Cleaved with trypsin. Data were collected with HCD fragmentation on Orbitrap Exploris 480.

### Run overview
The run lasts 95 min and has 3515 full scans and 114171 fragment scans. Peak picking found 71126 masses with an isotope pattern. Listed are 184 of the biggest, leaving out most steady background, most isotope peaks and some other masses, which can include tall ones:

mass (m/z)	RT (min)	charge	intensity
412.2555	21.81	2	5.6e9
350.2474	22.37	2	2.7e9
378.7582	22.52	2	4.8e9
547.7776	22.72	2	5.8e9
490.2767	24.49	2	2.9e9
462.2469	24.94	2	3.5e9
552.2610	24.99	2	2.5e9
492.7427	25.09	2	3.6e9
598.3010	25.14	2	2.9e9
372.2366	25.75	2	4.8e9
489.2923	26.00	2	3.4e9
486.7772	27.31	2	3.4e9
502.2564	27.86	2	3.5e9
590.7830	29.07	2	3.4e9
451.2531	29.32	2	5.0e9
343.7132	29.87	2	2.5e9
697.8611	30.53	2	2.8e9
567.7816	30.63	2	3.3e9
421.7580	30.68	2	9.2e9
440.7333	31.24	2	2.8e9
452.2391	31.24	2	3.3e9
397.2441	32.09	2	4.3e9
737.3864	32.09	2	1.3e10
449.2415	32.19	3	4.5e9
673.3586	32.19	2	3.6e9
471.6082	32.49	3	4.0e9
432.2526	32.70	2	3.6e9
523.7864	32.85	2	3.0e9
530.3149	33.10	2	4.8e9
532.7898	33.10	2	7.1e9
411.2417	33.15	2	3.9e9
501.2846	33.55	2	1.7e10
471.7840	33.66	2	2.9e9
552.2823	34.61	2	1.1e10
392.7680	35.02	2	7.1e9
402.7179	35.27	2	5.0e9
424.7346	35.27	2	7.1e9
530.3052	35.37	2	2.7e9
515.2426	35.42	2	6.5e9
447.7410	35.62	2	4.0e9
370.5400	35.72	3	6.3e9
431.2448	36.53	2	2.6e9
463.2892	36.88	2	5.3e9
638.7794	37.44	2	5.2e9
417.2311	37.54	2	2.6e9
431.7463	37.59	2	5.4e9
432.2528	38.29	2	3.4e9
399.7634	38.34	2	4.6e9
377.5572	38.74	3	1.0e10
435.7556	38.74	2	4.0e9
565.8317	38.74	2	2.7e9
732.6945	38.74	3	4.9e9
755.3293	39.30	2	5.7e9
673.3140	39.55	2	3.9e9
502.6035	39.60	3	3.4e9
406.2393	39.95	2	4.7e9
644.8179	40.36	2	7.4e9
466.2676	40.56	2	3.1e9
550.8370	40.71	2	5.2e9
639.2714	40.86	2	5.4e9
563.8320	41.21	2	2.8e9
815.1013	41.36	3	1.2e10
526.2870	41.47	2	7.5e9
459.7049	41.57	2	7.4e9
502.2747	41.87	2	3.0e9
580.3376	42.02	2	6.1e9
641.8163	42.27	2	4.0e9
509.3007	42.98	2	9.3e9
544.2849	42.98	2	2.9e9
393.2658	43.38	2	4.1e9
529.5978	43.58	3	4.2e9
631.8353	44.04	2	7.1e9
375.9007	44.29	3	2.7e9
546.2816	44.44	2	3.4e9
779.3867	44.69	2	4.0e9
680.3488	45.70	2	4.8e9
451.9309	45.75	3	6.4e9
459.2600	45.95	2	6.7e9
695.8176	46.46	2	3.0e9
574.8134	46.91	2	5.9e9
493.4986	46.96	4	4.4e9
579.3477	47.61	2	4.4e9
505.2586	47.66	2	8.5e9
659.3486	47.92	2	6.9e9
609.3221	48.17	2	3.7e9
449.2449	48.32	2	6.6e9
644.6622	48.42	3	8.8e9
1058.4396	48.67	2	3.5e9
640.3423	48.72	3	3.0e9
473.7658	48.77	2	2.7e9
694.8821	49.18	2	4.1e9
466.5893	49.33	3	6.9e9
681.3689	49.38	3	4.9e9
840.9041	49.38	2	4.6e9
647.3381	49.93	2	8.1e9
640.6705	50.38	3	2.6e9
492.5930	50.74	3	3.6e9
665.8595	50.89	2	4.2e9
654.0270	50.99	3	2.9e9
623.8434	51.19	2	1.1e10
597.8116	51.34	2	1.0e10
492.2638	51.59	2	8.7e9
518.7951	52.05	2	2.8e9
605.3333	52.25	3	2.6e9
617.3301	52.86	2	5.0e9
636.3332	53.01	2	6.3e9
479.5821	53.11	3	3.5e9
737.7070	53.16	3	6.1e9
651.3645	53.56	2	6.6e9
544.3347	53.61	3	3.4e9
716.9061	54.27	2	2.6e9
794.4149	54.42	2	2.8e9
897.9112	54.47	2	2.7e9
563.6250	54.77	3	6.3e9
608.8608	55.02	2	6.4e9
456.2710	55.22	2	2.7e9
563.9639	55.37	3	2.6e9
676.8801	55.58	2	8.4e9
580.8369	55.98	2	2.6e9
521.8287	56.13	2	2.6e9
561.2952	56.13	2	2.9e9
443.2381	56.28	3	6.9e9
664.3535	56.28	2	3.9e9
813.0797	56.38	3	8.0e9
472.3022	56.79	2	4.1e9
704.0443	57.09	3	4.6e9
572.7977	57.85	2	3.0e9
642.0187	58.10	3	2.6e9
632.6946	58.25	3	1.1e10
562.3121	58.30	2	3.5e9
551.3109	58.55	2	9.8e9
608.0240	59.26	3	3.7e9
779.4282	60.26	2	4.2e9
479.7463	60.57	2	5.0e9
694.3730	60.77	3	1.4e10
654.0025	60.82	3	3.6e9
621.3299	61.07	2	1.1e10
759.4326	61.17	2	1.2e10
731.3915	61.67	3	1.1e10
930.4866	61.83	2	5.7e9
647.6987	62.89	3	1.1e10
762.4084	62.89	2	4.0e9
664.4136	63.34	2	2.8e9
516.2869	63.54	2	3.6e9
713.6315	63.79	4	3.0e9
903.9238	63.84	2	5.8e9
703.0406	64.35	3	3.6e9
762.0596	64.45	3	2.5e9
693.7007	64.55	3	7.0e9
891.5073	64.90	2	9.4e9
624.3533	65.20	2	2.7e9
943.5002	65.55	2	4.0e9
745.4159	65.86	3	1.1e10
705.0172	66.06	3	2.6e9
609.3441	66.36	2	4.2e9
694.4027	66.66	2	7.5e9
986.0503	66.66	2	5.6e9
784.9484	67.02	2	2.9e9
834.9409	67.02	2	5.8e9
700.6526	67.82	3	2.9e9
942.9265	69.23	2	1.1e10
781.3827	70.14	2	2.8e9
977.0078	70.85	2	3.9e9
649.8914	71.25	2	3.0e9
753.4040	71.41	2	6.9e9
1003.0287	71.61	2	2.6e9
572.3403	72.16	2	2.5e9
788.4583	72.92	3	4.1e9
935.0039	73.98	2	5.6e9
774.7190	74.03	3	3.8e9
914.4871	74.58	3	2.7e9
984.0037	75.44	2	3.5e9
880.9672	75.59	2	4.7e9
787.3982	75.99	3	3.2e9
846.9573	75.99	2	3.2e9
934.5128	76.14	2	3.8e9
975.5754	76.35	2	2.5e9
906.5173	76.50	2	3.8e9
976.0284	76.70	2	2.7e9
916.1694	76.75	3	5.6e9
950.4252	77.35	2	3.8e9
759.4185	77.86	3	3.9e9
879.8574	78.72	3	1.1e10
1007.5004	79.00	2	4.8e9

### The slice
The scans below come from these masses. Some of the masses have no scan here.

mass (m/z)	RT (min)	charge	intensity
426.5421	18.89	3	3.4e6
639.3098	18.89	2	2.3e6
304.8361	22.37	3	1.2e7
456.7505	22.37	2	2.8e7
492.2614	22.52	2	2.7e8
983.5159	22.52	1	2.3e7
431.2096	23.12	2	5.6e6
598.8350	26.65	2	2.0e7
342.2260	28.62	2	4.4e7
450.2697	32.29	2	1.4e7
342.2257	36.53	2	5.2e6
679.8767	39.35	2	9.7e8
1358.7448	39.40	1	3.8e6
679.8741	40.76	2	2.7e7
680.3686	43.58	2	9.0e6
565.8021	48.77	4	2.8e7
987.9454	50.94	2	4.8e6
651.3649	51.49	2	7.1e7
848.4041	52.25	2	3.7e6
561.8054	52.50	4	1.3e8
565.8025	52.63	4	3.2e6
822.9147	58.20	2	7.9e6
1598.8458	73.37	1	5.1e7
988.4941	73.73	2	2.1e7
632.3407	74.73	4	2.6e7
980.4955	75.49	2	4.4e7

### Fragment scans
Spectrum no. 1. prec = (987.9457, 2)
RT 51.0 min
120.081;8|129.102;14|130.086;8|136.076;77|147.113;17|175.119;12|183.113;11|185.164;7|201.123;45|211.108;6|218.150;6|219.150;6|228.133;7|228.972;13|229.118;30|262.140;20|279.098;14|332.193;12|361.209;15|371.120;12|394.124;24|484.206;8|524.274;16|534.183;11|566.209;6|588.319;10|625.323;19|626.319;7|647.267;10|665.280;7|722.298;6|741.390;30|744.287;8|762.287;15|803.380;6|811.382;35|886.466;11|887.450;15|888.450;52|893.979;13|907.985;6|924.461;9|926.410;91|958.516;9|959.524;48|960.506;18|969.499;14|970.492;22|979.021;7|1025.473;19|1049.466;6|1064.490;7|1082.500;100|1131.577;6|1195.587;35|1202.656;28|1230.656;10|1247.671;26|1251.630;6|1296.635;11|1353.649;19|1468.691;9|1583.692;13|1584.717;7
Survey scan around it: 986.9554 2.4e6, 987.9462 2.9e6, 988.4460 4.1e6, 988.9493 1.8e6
Matched peaks: 147.113 -> y1 +K | 262.140 -> y2 +D | 361.209 -> y3 +V | 524.274 -> y4 +Y | 625.323 -> y5 +T | 811.382 -> y7 +GE | 926.410 -> y8 +N(+0.98) | 1025.473 -> y9 +V | 1082.500 -> y10 +G | 1195.587 -> y11 +I | 1296.635 -> y12 +T | 1353.649 -> y13 +G | 1468.691 -> y14 +D | 1583.692 -> y15 +D | 229.118 -> b2 +EV | 1049.466 -> b10 | 129.102 -> y1-H2O | 130.086 -> y1-NH3 | 1064.490 -> y10-H2O | 211.108 -> b2-H2O | 762.287 -> b7-H2O | 201.123 -> a2 | 279.098 -> YD internal | 394.124 -> YDD internal | 136.076 -> Y immonium
Proposed sequence: EVYDDGTIGVN(+0.98)GETYVDK [99%]

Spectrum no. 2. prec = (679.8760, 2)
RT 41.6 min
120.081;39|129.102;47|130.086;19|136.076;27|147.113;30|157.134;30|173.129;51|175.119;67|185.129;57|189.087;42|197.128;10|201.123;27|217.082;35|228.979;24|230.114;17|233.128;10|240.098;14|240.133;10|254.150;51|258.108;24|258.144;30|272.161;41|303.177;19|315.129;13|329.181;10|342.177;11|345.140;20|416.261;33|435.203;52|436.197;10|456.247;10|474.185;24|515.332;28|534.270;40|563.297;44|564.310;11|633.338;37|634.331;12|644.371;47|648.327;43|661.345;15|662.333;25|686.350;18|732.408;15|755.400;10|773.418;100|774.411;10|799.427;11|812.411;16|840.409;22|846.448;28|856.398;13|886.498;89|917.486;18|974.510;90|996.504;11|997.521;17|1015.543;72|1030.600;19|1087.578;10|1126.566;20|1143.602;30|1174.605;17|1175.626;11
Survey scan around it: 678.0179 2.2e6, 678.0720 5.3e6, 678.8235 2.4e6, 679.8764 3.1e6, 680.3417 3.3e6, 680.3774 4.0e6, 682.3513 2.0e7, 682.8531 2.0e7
Matched peaks: 147.113 -> y1 +K | 435.203 -> y3 +C(+57.02)Q | 534.270 -> y4 +V | 633.338 -> y5 +V | 732.408 -> y6 +V | 846.448 -> y7 +N | 917.486 -> y8 +A | 974.510 -> y9 +G | 185.129 -> b2 +LA | 272.161 -> b3 +S | 129.102 -> y1-H2O | 130.086 -> y1-NH3 | 258.144 -> y2-NH3 | 254.150 -> b3-H2O | 157.134 -> a2 | 329.181 -> ASIG internal | 342.177 -> GANV internal
Proposed sequence: LASIGANVVVC(+57.02)QK [99%]

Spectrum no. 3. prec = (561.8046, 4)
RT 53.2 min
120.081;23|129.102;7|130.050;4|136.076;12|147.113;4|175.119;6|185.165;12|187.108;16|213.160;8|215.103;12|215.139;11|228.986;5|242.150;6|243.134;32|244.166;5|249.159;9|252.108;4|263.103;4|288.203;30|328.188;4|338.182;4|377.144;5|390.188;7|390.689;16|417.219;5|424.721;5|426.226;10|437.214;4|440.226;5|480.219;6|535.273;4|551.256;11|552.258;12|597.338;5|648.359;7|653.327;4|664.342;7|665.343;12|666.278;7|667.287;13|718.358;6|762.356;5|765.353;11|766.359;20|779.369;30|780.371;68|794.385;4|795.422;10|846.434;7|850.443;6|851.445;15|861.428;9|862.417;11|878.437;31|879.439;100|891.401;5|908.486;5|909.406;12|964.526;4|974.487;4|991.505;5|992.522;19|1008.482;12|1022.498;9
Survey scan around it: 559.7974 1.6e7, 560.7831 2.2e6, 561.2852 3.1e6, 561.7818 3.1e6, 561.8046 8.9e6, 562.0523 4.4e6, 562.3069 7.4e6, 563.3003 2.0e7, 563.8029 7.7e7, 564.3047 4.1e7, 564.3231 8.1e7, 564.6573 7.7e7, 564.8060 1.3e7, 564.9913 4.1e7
Matched peaks: 147.113 -> y1 +K | 718.358 -> y13^2 | 242.150 -> b2 +IQ | 597.338 -> b5 +IQN | 129.102 -> y1-H2O
Proposed sequence: IQIQNIVASANMHVHVNLDK [60%]

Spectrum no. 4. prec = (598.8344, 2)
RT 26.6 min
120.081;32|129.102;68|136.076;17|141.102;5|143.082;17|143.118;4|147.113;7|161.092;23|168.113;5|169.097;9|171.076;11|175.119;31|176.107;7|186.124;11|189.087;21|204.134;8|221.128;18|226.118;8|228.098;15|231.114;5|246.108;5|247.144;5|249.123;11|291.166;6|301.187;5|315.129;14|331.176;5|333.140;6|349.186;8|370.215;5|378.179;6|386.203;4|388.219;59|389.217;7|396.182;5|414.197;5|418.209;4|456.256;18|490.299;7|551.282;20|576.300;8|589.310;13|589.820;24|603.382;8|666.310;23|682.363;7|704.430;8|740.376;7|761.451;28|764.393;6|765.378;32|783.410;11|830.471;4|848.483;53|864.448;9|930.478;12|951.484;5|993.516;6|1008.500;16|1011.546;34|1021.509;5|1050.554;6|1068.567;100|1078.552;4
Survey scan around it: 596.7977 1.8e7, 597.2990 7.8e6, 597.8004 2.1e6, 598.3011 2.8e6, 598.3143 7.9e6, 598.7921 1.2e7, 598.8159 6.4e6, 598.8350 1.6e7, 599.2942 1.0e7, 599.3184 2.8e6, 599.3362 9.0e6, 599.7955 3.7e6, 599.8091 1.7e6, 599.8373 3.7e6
Matched peaks: 175.119 -> y1 +R | 490.299 -> y4 +TLT | 603.382 -> y5 +L | 704.430 -> y6 +T | 761.451 -> y7 +G | 848.483 -> y8 +S | 1011.546 -> y9 +Y | 1068.567 -> y10 +G | 186.124 -> b2 +KG | 349.186 -> b3 +Y | 830.471 -> y8-H2O | 1050.554 -> y10-H2O | 168.113 -> b2-H2O | 169.097 -> b2-NH3 | 331.176 -> b3-H2O | 418.209 -> b4-H2O | 136.076 -> Y immonium
Proposed sequence: KGYSGTLTLTR [99%]
Probable co-eluting peptide: STGSVVNYPSGK, 2+, precursor 598.30. Ions: 147.113 -> y1 | 189.087 -> b2 | 204.134 -> y2 | 246.108 -> b3 | 291.166 -> y3 | 333.140 -> b4 | 388.219 -> y4 | 551.282 -> y5 | 764.393 -> y7

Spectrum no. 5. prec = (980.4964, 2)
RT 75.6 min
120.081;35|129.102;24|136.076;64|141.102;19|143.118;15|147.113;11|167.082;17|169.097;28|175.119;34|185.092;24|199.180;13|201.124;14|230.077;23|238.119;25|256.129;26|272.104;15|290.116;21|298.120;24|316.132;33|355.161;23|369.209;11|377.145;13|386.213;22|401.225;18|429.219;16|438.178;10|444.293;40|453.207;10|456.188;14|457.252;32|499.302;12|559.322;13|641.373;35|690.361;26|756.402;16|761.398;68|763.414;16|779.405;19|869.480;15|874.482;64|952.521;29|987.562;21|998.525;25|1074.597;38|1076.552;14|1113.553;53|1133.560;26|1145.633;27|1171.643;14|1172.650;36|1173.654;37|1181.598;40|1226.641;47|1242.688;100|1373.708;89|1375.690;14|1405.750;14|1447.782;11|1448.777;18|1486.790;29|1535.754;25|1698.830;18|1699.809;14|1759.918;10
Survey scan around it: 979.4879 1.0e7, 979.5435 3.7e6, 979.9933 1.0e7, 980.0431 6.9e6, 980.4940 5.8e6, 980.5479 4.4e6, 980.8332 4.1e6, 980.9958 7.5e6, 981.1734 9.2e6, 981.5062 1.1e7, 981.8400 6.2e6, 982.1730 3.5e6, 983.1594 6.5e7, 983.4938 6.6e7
Matched peaks: 175.119 -> y1 +R | 386.213 -> y3 +PN | 457.252 -> y4 +A | 641.373 -> y6 +AI | 756.402 -> y7 +D | 869.480 -> y8 +I | 998.525 -> y9 +E | 1113.553 -> y10 +D | 1226.641 -> y11 +I | 1373.708 -> y12 +F | 1486.790 -> y13 +I | 256.129 -> b3 +SAP | 238.119 -> b3-H2O | 456.188 -> b5-H2O | 298.120 -> PSM-H2O internal | 316.132 -> PSM internal | 429.219 -> PSMI internal | 120.081 -> F immonium
Proposed sequence: SAPSMIFIDEIDAIAPNR [98%]

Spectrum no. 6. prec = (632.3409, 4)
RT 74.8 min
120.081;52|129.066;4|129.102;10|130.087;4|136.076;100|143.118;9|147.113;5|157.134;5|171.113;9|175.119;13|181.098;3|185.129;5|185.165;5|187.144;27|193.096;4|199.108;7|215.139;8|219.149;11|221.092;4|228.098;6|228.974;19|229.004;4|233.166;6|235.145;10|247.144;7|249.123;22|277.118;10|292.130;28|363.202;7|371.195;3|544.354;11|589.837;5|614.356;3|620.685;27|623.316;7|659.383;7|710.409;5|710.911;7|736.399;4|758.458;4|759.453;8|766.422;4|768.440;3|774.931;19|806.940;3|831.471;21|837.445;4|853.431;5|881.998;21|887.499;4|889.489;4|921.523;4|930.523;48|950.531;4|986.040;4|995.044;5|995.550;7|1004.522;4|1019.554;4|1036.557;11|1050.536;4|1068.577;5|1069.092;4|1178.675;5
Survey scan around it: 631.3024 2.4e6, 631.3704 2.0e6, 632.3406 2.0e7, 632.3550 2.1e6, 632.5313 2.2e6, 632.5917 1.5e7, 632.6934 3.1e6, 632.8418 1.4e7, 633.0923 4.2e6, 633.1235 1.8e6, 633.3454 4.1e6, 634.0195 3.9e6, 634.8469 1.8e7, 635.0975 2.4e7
Matched peaks: 175.119 -> y1 +R | 544.354 -> y4 +QLK | 659.383 -> y5 +D | 758.458 -> y6 +V | 889.489 -> y7 +M | 1036.557 -> y8 +F | 1178.675 -> y9 +K(+14.02) | 589.837 -> y9^2 | 710.409 -> y11^2 +QI | 774.931 -> y12^2 +E | 831.471 -> y13^2 +L | 881.998 -> y14^2 +T | 930.523 -> y15^2 +P | 620.685 -> y15^3 | 995.044 -> y16^2 +E | 1068.577 -> y17^2 +F | 129.066 -> b2 +AG | 292.130 -> b3 +Y | 766.422 -> y12-NH3^2 | 921.523 -> y15-H2O^2 | 986.040 -> y16-H2O^2 | 171.113 -> PT-CO internal | 181.098 -> PT-H2O internal | 187.144 -> TL-CO internal | 193.096 -> GY-CO internal | 199.108 -> PT internal | 215.139 -> TL internal | 219.149 -> VF-CO internal | 221.092 -> GY internal | 247.144 -> VF internal | 249.123 -> FE-CO internal | 277.118 -> FE internal | 371.195 -> LEQ internal | 120.081 -> F immonium | 136.076 -> Y immonium | 710.911 -> y11^2 M+1 | 995.550 -> y16^2 M+1
Proposed sequence: AGYVFEPTLEQIK(+14.02)FMVDQLKR [90%]

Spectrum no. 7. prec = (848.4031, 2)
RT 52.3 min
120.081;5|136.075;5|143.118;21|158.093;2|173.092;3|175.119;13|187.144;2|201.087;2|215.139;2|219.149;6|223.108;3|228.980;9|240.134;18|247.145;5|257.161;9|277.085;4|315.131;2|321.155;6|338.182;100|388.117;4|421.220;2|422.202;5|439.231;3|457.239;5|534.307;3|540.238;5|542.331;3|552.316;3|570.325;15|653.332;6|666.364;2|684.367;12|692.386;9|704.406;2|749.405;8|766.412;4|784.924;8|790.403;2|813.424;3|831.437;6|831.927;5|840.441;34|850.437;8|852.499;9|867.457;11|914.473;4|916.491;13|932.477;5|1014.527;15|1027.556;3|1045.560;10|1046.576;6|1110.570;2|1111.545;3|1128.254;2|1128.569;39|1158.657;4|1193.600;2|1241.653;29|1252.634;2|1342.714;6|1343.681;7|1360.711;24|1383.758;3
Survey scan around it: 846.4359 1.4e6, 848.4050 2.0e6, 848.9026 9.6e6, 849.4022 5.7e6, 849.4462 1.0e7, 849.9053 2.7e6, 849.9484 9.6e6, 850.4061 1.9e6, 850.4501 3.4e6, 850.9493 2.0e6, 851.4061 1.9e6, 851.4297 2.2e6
Matched peaks: 175.119 -> y1 +R | 421.220 -> y3 +M(+15.99)V | 534.307 -> y4 +L | 704.406 -> y6 +AV | 916.491 -> y8 +PD | 158.093 -> y1-NH3 | 257.161 -> y2-NH3 | 120.081 -> F immonium
Proposed sequence: IFEEMEPDAVLM(+15.99)VR selected as M+1 [30%]

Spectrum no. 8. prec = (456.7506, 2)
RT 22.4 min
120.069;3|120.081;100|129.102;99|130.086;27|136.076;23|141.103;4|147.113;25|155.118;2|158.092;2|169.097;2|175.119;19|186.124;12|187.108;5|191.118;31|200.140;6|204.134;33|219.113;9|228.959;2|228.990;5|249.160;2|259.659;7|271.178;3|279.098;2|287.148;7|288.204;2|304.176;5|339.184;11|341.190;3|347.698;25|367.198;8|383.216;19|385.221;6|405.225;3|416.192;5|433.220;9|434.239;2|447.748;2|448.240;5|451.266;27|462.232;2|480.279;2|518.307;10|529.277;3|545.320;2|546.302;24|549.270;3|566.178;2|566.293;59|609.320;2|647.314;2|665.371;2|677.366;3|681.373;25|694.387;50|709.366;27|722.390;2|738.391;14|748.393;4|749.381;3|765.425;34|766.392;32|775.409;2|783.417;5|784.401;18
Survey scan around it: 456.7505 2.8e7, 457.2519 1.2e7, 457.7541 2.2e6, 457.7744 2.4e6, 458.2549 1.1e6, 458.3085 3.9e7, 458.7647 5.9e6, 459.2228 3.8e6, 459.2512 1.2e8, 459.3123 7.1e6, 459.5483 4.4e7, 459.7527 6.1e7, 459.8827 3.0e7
Matched peaks: no assignments
Proposed sequence: no reliable match

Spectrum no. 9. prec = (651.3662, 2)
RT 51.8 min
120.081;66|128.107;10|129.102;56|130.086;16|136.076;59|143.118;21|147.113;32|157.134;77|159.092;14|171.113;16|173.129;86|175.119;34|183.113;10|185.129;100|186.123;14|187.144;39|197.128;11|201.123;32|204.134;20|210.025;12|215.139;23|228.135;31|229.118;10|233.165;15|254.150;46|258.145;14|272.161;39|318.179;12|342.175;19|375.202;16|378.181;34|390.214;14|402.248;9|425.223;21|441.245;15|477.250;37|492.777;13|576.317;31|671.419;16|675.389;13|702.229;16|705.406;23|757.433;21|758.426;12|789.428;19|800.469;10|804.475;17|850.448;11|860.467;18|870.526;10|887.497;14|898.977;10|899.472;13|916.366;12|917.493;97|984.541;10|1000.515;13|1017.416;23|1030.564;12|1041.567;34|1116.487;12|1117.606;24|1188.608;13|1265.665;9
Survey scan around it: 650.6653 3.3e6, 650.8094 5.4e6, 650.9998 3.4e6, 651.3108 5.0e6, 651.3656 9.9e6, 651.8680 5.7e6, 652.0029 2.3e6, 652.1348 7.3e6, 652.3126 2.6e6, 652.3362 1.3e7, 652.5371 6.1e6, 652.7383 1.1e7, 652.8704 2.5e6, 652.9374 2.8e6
Relative to scan 2, the neutral mass is about 57.02 Da lighter. Recurring here: scan 2's b2, b3 and y1. Moved by the same mass: that scan's y3 to 378.181, y4 to 477.250, y5 to 576.317, y6 to 675.389, y7 to 789.428.
Matched peaks: 147.113 -> y1 +K | 378.181 -> y3 +CQ | 477.250 -> y4 +V | 576.317 -> y5 +V | 675.389 -> y6 +V | 789.428 -> y7 +N | 860.467 -> y8 +A | 917.493 -> y9 +G | 1030.564 -> y10 +I | 1117.606 -> y11 +S | 185.129 -> b2 +LA | 272.161 -> b3 +S | 129.102 -> y1-H2O | 130.086 -> y1-NH3 | 258.145 -> y2-NH3 | 254.150 -> b3-H2O | 157.134 -> a2 | 342.175 -> GANV internal
Proposed sequence: LASIGANVVVCQK [99%]

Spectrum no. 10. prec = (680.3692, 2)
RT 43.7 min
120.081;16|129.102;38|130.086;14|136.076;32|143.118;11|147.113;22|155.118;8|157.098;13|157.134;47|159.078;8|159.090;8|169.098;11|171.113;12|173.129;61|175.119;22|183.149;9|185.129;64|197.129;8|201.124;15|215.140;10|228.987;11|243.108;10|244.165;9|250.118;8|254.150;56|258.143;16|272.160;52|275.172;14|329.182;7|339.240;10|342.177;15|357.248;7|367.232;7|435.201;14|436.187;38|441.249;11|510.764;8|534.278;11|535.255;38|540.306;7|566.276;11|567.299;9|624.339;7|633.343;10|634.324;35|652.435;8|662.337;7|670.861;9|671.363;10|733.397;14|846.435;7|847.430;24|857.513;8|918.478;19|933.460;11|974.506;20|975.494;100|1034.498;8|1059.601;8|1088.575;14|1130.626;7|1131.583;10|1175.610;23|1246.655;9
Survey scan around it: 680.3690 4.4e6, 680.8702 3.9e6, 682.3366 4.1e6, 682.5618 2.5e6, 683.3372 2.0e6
Relative to scan 2, this peptide measures about 0.99 Da heavier. Recurring here: that scan's b2, b3 and y1. Moved by the same mass: scan 2's y3 to 436.187, y4 to 535.255, y5 to 634.324, y6 to 733.397, y7 to 847.430.
Matched peaks: 147.113 -> y1 +K | 436.187 -> y3 +C(+57.02)Q(+0.98) | 535.255 -> y4 +V | 634.324 -> y5 +V | 733.397 -> y6 +V | 847.430 -> y7 +N | 918.478 -> y8 +A | 975.494 -> y9 +G | 1088.575 -> y10 +I | 1175.610 -> y11 +S | 1246.655 -> y12 +A | 185.129 -> b2 +LA | 272.160 -> b3 +S | 129.102 -> y1-H2O | 130.086 -> y1-NH3 | 258.143 -> y2-H2O | 254.150 -> b3-H2O | 367.232 -> b4-H2O | 157.134 -> a2 | 244.165 -> a3 | 671.363 -> precursor-H2O^2 | 143.118 -> IG-CO internal | 159.078 -> AS internal | 171.113 -> IG internal | 173.129 -> SI-CO internal | 201.124 -> SI internal | 243.108 -> GAN internal | 329.182 -> ASIG internal | 342.177 -> GANV internal
Proposed sequence: LASIGANVVVC(+57.02)Q(+0.98)K [65%]

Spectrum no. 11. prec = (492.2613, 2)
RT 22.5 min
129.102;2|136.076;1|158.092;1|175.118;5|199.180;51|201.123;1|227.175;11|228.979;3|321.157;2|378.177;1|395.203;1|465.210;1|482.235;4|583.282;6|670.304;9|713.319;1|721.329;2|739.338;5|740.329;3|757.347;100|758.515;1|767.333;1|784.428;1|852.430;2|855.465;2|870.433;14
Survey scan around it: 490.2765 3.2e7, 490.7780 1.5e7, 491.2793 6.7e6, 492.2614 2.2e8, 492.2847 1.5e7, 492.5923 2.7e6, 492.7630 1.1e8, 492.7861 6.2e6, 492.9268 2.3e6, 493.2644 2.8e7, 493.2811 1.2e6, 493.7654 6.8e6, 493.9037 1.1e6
Matched peaks: 175.118 -> y1 +R | 395.203 -> y3 +GY | 482.235 -> y4 +S | 583.282 -> y5 +T | 757.347 -> y7 +SS | 870.433 -> y8 +I | 227.175 -> b2 +II | 158.092 -> y1-NH3 | 321.157 -> y2-NH3 | 378.177 -> y3-NH3 | 465.210 -> y4-NH3 | 739.338 -> y7-H2O | 199.180 -> a2 | 201.123 -> IS internal | 136.076 -> Y immonium
Proposed sequence: IISSTSGYR [99%]

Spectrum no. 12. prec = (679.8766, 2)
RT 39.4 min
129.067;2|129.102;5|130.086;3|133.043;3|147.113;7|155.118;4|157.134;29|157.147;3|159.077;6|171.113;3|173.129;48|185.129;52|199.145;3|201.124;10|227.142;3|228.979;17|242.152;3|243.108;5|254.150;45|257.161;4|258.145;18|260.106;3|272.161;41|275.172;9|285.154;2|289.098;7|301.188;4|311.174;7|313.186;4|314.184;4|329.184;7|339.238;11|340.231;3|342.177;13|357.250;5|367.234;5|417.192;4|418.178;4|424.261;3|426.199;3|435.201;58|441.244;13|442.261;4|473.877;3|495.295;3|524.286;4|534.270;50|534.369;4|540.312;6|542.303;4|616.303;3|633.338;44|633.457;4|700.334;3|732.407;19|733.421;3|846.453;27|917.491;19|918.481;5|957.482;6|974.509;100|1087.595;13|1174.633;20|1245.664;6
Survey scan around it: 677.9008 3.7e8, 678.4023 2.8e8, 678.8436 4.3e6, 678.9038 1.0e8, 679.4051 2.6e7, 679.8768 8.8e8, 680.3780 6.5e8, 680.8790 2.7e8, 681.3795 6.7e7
Same precursor as scan 2, but 2 min earlier. Recurring here: scan 2's y1, y3, y4, y5, y6, y7, y8 and y9.
Matched peaks: 147.113 -> y1 +K | 275.172 -> y2 +Q | 435.201 -> y3 +C(+57.02) | 534.270 -> y4 +V | 633.338 -> y5 +V | 732.407 -> y6 +V | 846.453 -> y7 +N | 917.491 -> y8 +A | 974.509 -> y9 +G | 1087.595 -> y10 +I | 1174.633 -> y11 +S | 1245.664 -> y12 +A | 185.129 -> b2 +LA | 272.161 -> b3 +S | 442.261 -> b5 +IG | 129.102 -> y1-H2O | 130.086 -> y1-NH3 | 257.161 -> y2-H2O | 258.145 -> y2-NH3 | 417.192 -> y3-H2O | 418.178 -> y3-NH3 | 957.482 -> y9-NH3 | 254.150 -> b3-H2O | 367.234 -> b4-H2O | 424.261 -> b5-H2O | 495.295 -> b6-H2O | 157.134 -> a2 | 129.067 -> GA internal | 159.077 -> AS internal | 171.113 -> IG internal | 173.129 -> SI-CO internal | 199.145 -> VV internal | 201.124 -> SI internal | 242.152 -> IGA internal | 243.108 -> GAN internal | 260.106 -> VC(+57.02) internal | 285.154 -> ANV internal | 289.098 -> C(+57.02)Q internal | 313.186 -> NVV internal | 329.184 -> ASIG internal | 342.177 -> GANV internal | 133.043 -> C(cam) immonium
Proposed sequence: LASIGANVVVC(+57.02)QK [99%]

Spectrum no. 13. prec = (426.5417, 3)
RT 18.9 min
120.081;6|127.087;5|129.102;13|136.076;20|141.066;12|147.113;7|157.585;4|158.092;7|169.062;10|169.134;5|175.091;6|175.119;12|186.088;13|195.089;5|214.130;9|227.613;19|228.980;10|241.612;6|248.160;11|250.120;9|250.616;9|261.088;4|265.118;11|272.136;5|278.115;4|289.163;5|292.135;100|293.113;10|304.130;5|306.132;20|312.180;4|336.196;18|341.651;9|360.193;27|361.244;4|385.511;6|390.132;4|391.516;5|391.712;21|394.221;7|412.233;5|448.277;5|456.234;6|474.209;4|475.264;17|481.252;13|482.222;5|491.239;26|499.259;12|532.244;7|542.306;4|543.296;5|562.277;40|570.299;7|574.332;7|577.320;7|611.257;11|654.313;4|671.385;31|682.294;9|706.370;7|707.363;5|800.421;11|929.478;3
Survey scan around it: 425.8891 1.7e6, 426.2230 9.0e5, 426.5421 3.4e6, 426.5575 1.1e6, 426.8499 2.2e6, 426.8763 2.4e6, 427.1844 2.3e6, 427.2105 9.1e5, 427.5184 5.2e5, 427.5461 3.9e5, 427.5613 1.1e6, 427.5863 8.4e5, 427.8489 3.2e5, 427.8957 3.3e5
Matched peaks: 147.113 -> y1 +K | 475.264 -> y4 +DGR | 574.332 -> y5 +V | 671.385 -> y6 +P | 336.196 -> y6^2 | 800.421 -> y7 +E | 929.478 -> y8 +E | 186.088 -> b2 +AN | 129.102 -> y1-H2O | 391.712 -> y7-H2O^2 | 456.234 -> y8-H2O^2 | 169.062 -> b2-NH3 | 158.092 -> a2 | 136.076 -> Y immonium
Proposed sequence: ANYEEPVDGRK [99%]

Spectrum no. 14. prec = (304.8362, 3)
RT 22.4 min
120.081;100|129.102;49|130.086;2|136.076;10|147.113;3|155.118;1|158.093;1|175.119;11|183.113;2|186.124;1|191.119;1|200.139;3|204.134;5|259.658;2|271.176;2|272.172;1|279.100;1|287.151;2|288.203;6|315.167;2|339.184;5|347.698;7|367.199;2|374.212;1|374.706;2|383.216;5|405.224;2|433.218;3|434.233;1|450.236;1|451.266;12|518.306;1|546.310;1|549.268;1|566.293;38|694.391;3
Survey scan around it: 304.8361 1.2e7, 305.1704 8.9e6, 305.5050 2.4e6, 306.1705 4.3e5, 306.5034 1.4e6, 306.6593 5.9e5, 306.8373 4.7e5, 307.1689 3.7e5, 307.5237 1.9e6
Matched peaks: 147.113 -> y1 +K | 204.134 -> y2 +G | 367.199 -> y3 +Y | 383.216 -> y6^2 +RD(+14.02)L | 433.218 -> b3 +FRD(+14.02) | 129.102 -> y1-H2O | 130.086 -> y1-NH3 | 186.124 -> y2-H2O | 374.212 -> y6-H2O^2 | 374.706 -> y6-NH3^2 | 287.151 -> b2-NH3 | 405.224 -> a3 | 120.081 -> F immonium | 136.076 -> Y immonium
Proposed sequence: FRD(+14.02)LYGK [70%] or FR(+14.02)DLYGK [5%]

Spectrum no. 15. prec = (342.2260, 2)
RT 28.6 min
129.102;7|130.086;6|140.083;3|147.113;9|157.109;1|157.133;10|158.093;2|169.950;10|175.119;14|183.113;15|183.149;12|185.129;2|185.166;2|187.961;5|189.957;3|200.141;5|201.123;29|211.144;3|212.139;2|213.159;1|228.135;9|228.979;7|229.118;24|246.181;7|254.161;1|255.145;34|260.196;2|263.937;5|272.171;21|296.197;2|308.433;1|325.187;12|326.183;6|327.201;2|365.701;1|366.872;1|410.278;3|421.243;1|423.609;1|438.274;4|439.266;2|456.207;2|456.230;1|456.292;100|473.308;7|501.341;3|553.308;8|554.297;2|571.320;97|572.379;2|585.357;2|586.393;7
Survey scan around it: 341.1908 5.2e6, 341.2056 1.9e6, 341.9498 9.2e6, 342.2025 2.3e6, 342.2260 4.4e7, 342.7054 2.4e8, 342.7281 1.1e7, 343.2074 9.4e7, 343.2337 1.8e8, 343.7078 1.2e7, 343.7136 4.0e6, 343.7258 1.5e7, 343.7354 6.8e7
Matched peaks: 147.113 -> y1 +K | 246.181 -> y2 +V | 473.308 -> y5 +GGL | 211.144 -> b2 +LP | 325.187 -> b4 +GG | 438.274 -> b5 +L | 129.102 -> y1-H2O | 130.086 -> y1-NH3 | 183.149 -> a2 | 410.278 -> a5
Proposed sequence: LPGGLVK [25%]

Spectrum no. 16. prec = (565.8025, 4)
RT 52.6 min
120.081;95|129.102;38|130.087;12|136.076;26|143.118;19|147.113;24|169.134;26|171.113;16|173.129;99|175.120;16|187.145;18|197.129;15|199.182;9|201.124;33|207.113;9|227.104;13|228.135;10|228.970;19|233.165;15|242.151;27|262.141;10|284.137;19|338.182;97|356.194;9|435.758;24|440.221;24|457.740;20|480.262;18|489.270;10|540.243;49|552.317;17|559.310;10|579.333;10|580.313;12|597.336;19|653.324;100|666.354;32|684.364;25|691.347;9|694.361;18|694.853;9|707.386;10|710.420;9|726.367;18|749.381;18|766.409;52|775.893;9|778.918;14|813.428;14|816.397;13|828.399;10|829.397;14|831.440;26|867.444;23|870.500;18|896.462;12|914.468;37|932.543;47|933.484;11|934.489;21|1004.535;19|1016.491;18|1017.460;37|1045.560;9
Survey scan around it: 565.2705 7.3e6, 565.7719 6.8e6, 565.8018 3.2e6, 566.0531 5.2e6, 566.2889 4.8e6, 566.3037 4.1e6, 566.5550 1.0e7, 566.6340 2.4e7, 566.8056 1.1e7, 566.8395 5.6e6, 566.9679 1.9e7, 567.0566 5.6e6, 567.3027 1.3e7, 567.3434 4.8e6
Matched peaks: 147.113 -> y1 +K | 262.141 -> y2 +D | 489.270 -> y4 +NL | 775.893 -> y14^2 | 242.151 -> b2 +IQ | 597.336 -> b5 +IQN | 710.420 -> b6 +I | 129.102 -> y1-H2O | 130.087 -> y1-NH3 | 707.386 -> y6-H2O | 580.313 -> b5-NH3 | 934.489 -> b17-H2O^2
Proposed sequence: IQIQNIVASANM(+15.99)HVHVNLDK [90%]
Probable co-eluting peptide: PWPVVQPEVNIGVVGHVDHGK, 4+, precursor 566.56. Ions: 480.262 -> b4 | 579.333 -> b5 | 933.484 -> b8 | 1004.535 -> y10

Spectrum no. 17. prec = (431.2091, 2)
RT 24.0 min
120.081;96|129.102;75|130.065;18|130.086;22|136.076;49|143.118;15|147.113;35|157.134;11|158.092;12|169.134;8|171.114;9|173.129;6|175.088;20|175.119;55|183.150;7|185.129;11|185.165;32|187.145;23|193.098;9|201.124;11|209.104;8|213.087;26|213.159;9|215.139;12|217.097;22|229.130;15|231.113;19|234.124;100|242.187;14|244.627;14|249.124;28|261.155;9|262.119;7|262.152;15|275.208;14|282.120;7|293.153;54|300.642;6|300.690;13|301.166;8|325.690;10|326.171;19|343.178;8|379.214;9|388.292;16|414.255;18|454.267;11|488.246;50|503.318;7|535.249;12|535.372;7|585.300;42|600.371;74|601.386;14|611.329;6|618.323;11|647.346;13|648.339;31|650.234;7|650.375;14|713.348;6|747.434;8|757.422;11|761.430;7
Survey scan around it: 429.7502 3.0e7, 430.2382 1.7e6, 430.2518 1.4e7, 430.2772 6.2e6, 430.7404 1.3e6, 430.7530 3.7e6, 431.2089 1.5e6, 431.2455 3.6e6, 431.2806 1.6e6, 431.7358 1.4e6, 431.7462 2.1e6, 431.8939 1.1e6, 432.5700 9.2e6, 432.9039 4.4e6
Matched peaks: 175.119 -> y1 +R | 262.152 -> y2 +S | 488.246 -> y4 +PE | 244.627 -> y4^2 | 585.300 -> y5 +P | 293.153 -> y5^2 | 158.092 -> y1-NH3 | 249.124 -> a2 | 120.081 -> F immonium
Proposed sequence: EFPPESR [55%]

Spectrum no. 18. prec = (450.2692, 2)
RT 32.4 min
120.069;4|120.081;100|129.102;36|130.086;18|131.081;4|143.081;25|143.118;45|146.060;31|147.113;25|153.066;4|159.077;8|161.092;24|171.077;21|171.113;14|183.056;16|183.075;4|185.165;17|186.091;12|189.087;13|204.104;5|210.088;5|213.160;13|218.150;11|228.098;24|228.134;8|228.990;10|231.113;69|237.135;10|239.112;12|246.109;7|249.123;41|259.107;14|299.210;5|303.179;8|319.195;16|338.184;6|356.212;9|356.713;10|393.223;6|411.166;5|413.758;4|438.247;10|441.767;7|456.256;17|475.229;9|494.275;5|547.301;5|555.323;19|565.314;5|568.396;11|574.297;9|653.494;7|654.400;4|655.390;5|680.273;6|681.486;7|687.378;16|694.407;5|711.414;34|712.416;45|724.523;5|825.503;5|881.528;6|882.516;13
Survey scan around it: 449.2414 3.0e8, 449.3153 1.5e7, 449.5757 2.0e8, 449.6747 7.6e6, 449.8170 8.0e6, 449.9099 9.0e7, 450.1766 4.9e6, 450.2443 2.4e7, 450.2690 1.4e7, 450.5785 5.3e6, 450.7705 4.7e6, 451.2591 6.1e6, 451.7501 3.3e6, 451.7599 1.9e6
Matched peaks: 303.179 -> y3 +GAR | 475.229 -> y5 +GD | 574.297 -> y6 +V | 687.378 -> y7 +L | 213.160 -> b2 +VL | 185.165 -> a2
Proposed sequence: VLLVGDGAR [70%]
Probable co-eluting peptide: EFSTGLGVVHTAK, 3+, precursor 449.24. Ions: 147.113 -> y1 | 218.150 -> y2 | 456.256 -> y4 | 654.400 -> y6 | 711.414 -> y7 | 881.528 -> y9

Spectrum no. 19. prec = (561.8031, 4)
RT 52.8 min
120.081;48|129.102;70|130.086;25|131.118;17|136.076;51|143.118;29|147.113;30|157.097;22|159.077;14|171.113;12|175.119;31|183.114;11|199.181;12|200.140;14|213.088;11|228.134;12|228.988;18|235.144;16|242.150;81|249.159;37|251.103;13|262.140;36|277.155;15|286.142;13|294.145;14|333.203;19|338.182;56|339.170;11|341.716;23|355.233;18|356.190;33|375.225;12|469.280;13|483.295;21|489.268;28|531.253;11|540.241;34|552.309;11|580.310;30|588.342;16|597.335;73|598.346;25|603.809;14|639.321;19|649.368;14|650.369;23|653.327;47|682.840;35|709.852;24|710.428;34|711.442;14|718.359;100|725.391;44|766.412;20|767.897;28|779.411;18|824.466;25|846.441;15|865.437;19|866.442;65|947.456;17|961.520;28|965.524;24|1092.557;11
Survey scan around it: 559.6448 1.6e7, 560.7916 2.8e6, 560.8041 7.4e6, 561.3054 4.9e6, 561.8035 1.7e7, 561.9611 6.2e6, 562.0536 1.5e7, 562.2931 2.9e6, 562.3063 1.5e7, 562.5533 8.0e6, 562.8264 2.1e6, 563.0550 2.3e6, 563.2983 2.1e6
Compared with scan 16, the neutral mass is about 16.00 Da lighter. The peaks in common include that scan's b2, b5, b6, y1, y2 and y4. Moved by the same mass, divided by the ion's charge: scan 16's y14^2 to 767.897.
Matched peaks: 147.113 -> y1 +K | 262.140 -> y2 +D | 375.225 -> y3 +L | 489.268 -> y4 +N | 588.342 -> y5 +V | 725.391 -> y6 +H | 824.466 -> y7 +V | 961.520 -> y8 +H | 1092.557 -> y9 +M | 603.809 -> y10^2 +N | 639.321 -> y11^2 +A | 682.840 -> y12^2 +S | 718.359 -> y13^2 +A | 767.897 -> y14^2 +V | 242.150 -> b2 +IQ | 355.233 -> b3 +I | 483.295 -> b4 +Q | 597.335 -> b5 +N | 710.428 -> b6 +I | 129.102 -> y1-H2O | 130.086 -> y1-NH3 | 709.852 -> y13-NH3^2 | 580.310 -> b5-NH3 | 143.118 -> VA-CO internal | 159.077 -> AS internal | 171.113 -> VA internal | 200.140 -> NI-CO internal | 228.134 -> NI internal | 356.190 -> IQN internal | 469.280 -> IQNI internal
Proposed sequence: IQIQNIVASANMHVHVNLDK [99%]

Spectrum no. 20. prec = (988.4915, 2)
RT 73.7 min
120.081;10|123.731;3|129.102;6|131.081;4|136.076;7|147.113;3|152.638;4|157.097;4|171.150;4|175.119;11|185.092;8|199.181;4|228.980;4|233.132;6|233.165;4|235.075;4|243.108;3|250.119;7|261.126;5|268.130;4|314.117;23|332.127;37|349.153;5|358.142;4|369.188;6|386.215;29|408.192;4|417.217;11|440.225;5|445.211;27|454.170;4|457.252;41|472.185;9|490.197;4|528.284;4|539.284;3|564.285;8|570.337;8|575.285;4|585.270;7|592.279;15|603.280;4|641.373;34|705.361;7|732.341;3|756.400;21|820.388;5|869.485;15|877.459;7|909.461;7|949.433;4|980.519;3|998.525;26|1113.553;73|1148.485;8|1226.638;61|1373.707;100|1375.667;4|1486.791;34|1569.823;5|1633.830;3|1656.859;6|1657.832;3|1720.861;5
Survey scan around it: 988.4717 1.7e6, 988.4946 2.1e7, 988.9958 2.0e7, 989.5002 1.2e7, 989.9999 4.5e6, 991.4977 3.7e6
Compared with scan 5, this peptide measures about 15.99 Da heavier. The peaks in common include scan 5's y6, y7, y8, y9, y10, y11, y12 and y13.
Matched peaks: 175.119 -> y1 +R | 386.215 -> y3 +PN | 457.252 -> y4 +A | 570.337 -> y5 +I | 641.373 -> y6 +A | 756.400 -> y7 +D | 869.485 -> y8 +I | 998.525 -> y9 +E | 1113.553 -> y10 +D | 1226.638 -> y11 +I | 1373.707 -> y12 +F | 1486.791 -> y13 +I | 1633.830 -> y14 +M(+15.99) | 1720.861 -> y15 +S | 909.461 -> y16^2 +P | 490.197 -> b5 | 603.280 -> b6 +I | 369.188 -> y3-NH3 | 440.225 -> y4-NH3 | 980.519 -> y9-H2O | 1569.823 -> y14-CH4SO | 1656.859 -> y15-CH4SO | 877.459 -> y16-CH4SO^2 | 472.185 -> b5-H2O | 539.284 -> b6-CH4SO | 585.270 -> b6-H2O | 732.341 -> b7-H2O | 131.081 -> a2 | 575.285 -> a6 | 157.097 -> PS-CO internal | 185.092 -> PS internal | 233.132 -> M(+15.99)I-CO internal | 235.075 -> SM(+15.99) internal | 261.126 -> M(+15.99)I internal | 314.117 -> PSM(+15.99)-H2O internal | 332.127 -> PSM(+15.99) internal | 408.192 -> M(+15.99)IF internal | 445.211 -> PSM(+15.99)I internal | 592.279 -> PSM(+15.99)IF internal | 705.361 -> PSM(+15.99)IFI internal | 120.081 -> F immonium
Proposed sequence: SAPSM(+15.99)IFIDEIDAIAPNR [99%]

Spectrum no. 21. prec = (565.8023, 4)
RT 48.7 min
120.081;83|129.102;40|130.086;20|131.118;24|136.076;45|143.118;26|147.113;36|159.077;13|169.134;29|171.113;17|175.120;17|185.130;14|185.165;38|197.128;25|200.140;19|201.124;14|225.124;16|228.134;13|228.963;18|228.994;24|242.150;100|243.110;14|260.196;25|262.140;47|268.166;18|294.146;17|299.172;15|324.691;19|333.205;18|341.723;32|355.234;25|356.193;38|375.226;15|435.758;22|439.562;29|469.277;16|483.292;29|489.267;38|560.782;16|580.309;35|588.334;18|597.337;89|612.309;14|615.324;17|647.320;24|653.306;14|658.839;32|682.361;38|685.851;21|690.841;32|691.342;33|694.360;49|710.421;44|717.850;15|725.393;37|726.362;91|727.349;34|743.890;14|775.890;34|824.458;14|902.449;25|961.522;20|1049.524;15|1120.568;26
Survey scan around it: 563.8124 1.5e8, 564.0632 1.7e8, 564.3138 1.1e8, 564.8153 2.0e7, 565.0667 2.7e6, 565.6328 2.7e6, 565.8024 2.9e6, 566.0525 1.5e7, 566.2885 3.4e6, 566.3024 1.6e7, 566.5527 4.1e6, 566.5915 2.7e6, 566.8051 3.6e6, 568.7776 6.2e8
The same precursor as scan 16, but 4 min earlier. The peaks in common include that scan's b2, b5, b6, y1, y2, y4 and y14^2.
Matched peaks: 147.113 -> y1 +K | 262.140 -> y2 +D | 375.226 -> y3 +L | 489.267 -> y4 +N | 588.334 -> y5 +V | 725.393 -> y6 +H | 824.458 -> y7 +V | 961.522 -> y8 +H | 647.320 -> y11^2 +ANM(+15.99) | 690.841 -> y12^2 +S | 726.362 -> y13^2 +A | 775.890 -> y14^2 +V | 242.150 -> b2 +IQ | 355.234 -> b3 +I | 483.292 -> b4 +Q | 597.337 -> b5 +N | 710.421 -> b6 +I | 129.102 -> y1-H2O | 130.086 -> y1-NH3 | 615.324 -> y11-CH4SO^2 | 658.839 -> y12-CH4SO^2 | 694.360 -> y13-CH4SO^2 | 717.850 -> y13-NH3^2 | 743.890 -> y14-CH4SO^2 | 225.124 -> b2-NH3 | 580.309 -> b5-NH3 | 143.118 -> VA-CO internal | 159.077 -> AS internal | 171.113 -> VA internal | 200.140 -> NI-CO internal | 228.134 -> NI internal | 243.110 -> QN internal | 356.193 -> IQN internal | 469.277 -> IQNI internal | 691.342 -> y12^2 M+1
Proposed sequence: IQIQNIVASANM(+15.99)HVHVNLDK [99%]

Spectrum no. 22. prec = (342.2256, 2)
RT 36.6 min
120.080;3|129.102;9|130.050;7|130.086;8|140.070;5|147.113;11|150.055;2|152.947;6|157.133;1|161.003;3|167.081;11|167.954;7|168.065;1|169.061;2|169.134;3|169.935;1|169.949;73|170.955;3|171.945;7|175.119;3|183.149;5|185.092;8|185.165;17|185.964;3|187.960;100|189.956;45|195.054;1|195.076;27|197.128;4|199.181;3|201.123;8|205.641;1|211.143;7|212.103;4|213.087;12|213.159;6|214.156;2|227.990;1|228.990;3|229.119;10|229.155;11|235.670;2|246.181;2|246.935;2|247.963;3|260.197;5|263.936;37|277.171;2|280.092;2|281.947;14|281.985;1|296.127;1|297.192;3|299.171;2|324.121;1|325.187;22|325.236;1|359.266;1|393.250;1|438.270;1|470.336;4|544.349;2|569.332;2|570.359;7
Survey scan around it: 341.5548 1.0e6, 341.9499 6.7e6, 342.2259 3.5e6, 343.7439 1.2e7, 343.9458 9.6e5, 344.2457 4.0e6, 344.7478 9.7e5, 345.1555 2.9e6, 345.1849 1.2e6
Matched peaks: 147.113 -> y1 +K | 246.181 -> y2 +V | 359.266 -> y3 +L | 570.359 -> y6 +PGG | 211.143 -> b2 +LP | 325.187 -> b4 +GG | 438.270 -> b5 +L | 129.102 -> y1-H2O | 130.086 -> y1-NH3 | 229.155 -> y2-NH3 | 277.171 -> y6-NH3^2 | 183.149 -> a2 | 297.192 -> a4
Proposed sequence: LPGGLVK [70%]

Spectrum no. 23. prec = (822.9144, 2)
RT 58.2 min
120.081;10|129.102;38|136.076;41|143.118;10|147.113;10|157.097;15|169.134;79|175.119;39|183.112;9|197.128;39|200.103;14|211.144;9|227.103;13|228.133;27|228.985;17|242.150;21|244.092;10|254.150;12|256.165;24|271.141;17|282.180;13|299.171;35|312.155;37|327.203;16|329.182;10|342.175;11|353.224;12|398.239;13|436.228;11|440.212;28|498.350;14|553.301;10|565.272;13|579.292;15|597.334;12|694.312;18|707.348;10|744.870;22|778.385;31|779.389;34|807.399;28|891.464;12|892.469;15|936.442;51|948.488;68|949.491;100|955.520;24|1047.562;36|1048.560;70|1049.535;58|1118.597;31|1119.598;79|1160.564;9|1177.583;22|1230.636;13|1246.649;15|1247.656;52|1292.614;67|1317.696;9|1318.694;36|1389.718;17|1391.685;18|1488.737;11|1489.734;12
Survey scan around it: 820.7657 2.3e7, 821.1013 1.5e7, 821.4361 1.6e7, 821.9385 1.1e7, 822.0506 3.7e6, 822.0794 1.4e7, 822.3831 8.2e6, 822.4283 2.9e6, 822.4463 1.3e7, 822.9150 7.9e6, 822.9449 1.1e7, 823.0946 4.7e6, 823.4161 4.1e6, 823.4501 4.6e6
Matched peaks: no assignments
Proposed sequence: no reliable match

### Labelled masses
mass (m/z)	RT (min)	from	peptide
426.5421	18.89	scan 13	ANYEEPVDGRK
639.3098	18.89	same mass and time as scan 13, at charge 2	ANYEEPVDGRK
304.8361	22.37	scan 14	FRD(+14.02)LYGK (uncertain)
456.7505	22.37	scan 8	unknown
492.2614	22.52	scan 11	IISSTSGYR
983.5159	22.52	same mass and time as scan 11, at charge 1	IISSTSGYR
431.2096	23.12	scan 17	EFPPESR (uncertain)
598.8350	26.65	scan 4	KGYSGTLTLTR
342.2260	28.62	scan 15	LPGGLVK (only a guess)
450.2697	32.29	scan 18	VLLVGDGAR (uncertain)
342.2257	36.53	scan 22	LPGGLVK (uncertain)
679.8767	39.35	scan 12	LASIGANVVVC(+57.02)QK
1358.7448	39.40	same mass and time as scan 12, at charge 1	LASIGANVVVC(+57.02)QK
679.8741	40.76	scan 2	LASIGANVVVC(+57.02)QK
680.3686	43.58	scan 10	LASIGANVVVC(+57.02)Q(+0.98)K (uncertain)
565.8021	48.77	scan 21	IQIQNIVASANM(+15.99)HVHVNLDK
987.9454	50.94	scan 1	EVYDDGTIGVN(+0.98)GETYVDK
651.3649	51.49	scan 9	LASIGANVVVCQK
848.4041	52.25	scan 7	IFEEMEPDAVLM(+15.99)VR selected as M+1 (only a guess)
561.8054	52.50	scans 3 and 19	IQIQNIVASANMHVHVNLDK
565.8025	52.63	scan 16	IQIQNIVASANM(+15.99)HVHVNLDK
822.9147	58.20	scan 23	unknown
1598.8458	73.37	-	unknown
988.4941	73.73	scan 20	SAPSM(+15.99)IFIDEIDAIAPNR
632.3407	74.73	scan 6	AGYVFEPTLEQIK(+14.02)FMVDQLKR
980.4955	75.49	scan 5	SAPSMIFIDEIDAIAPNR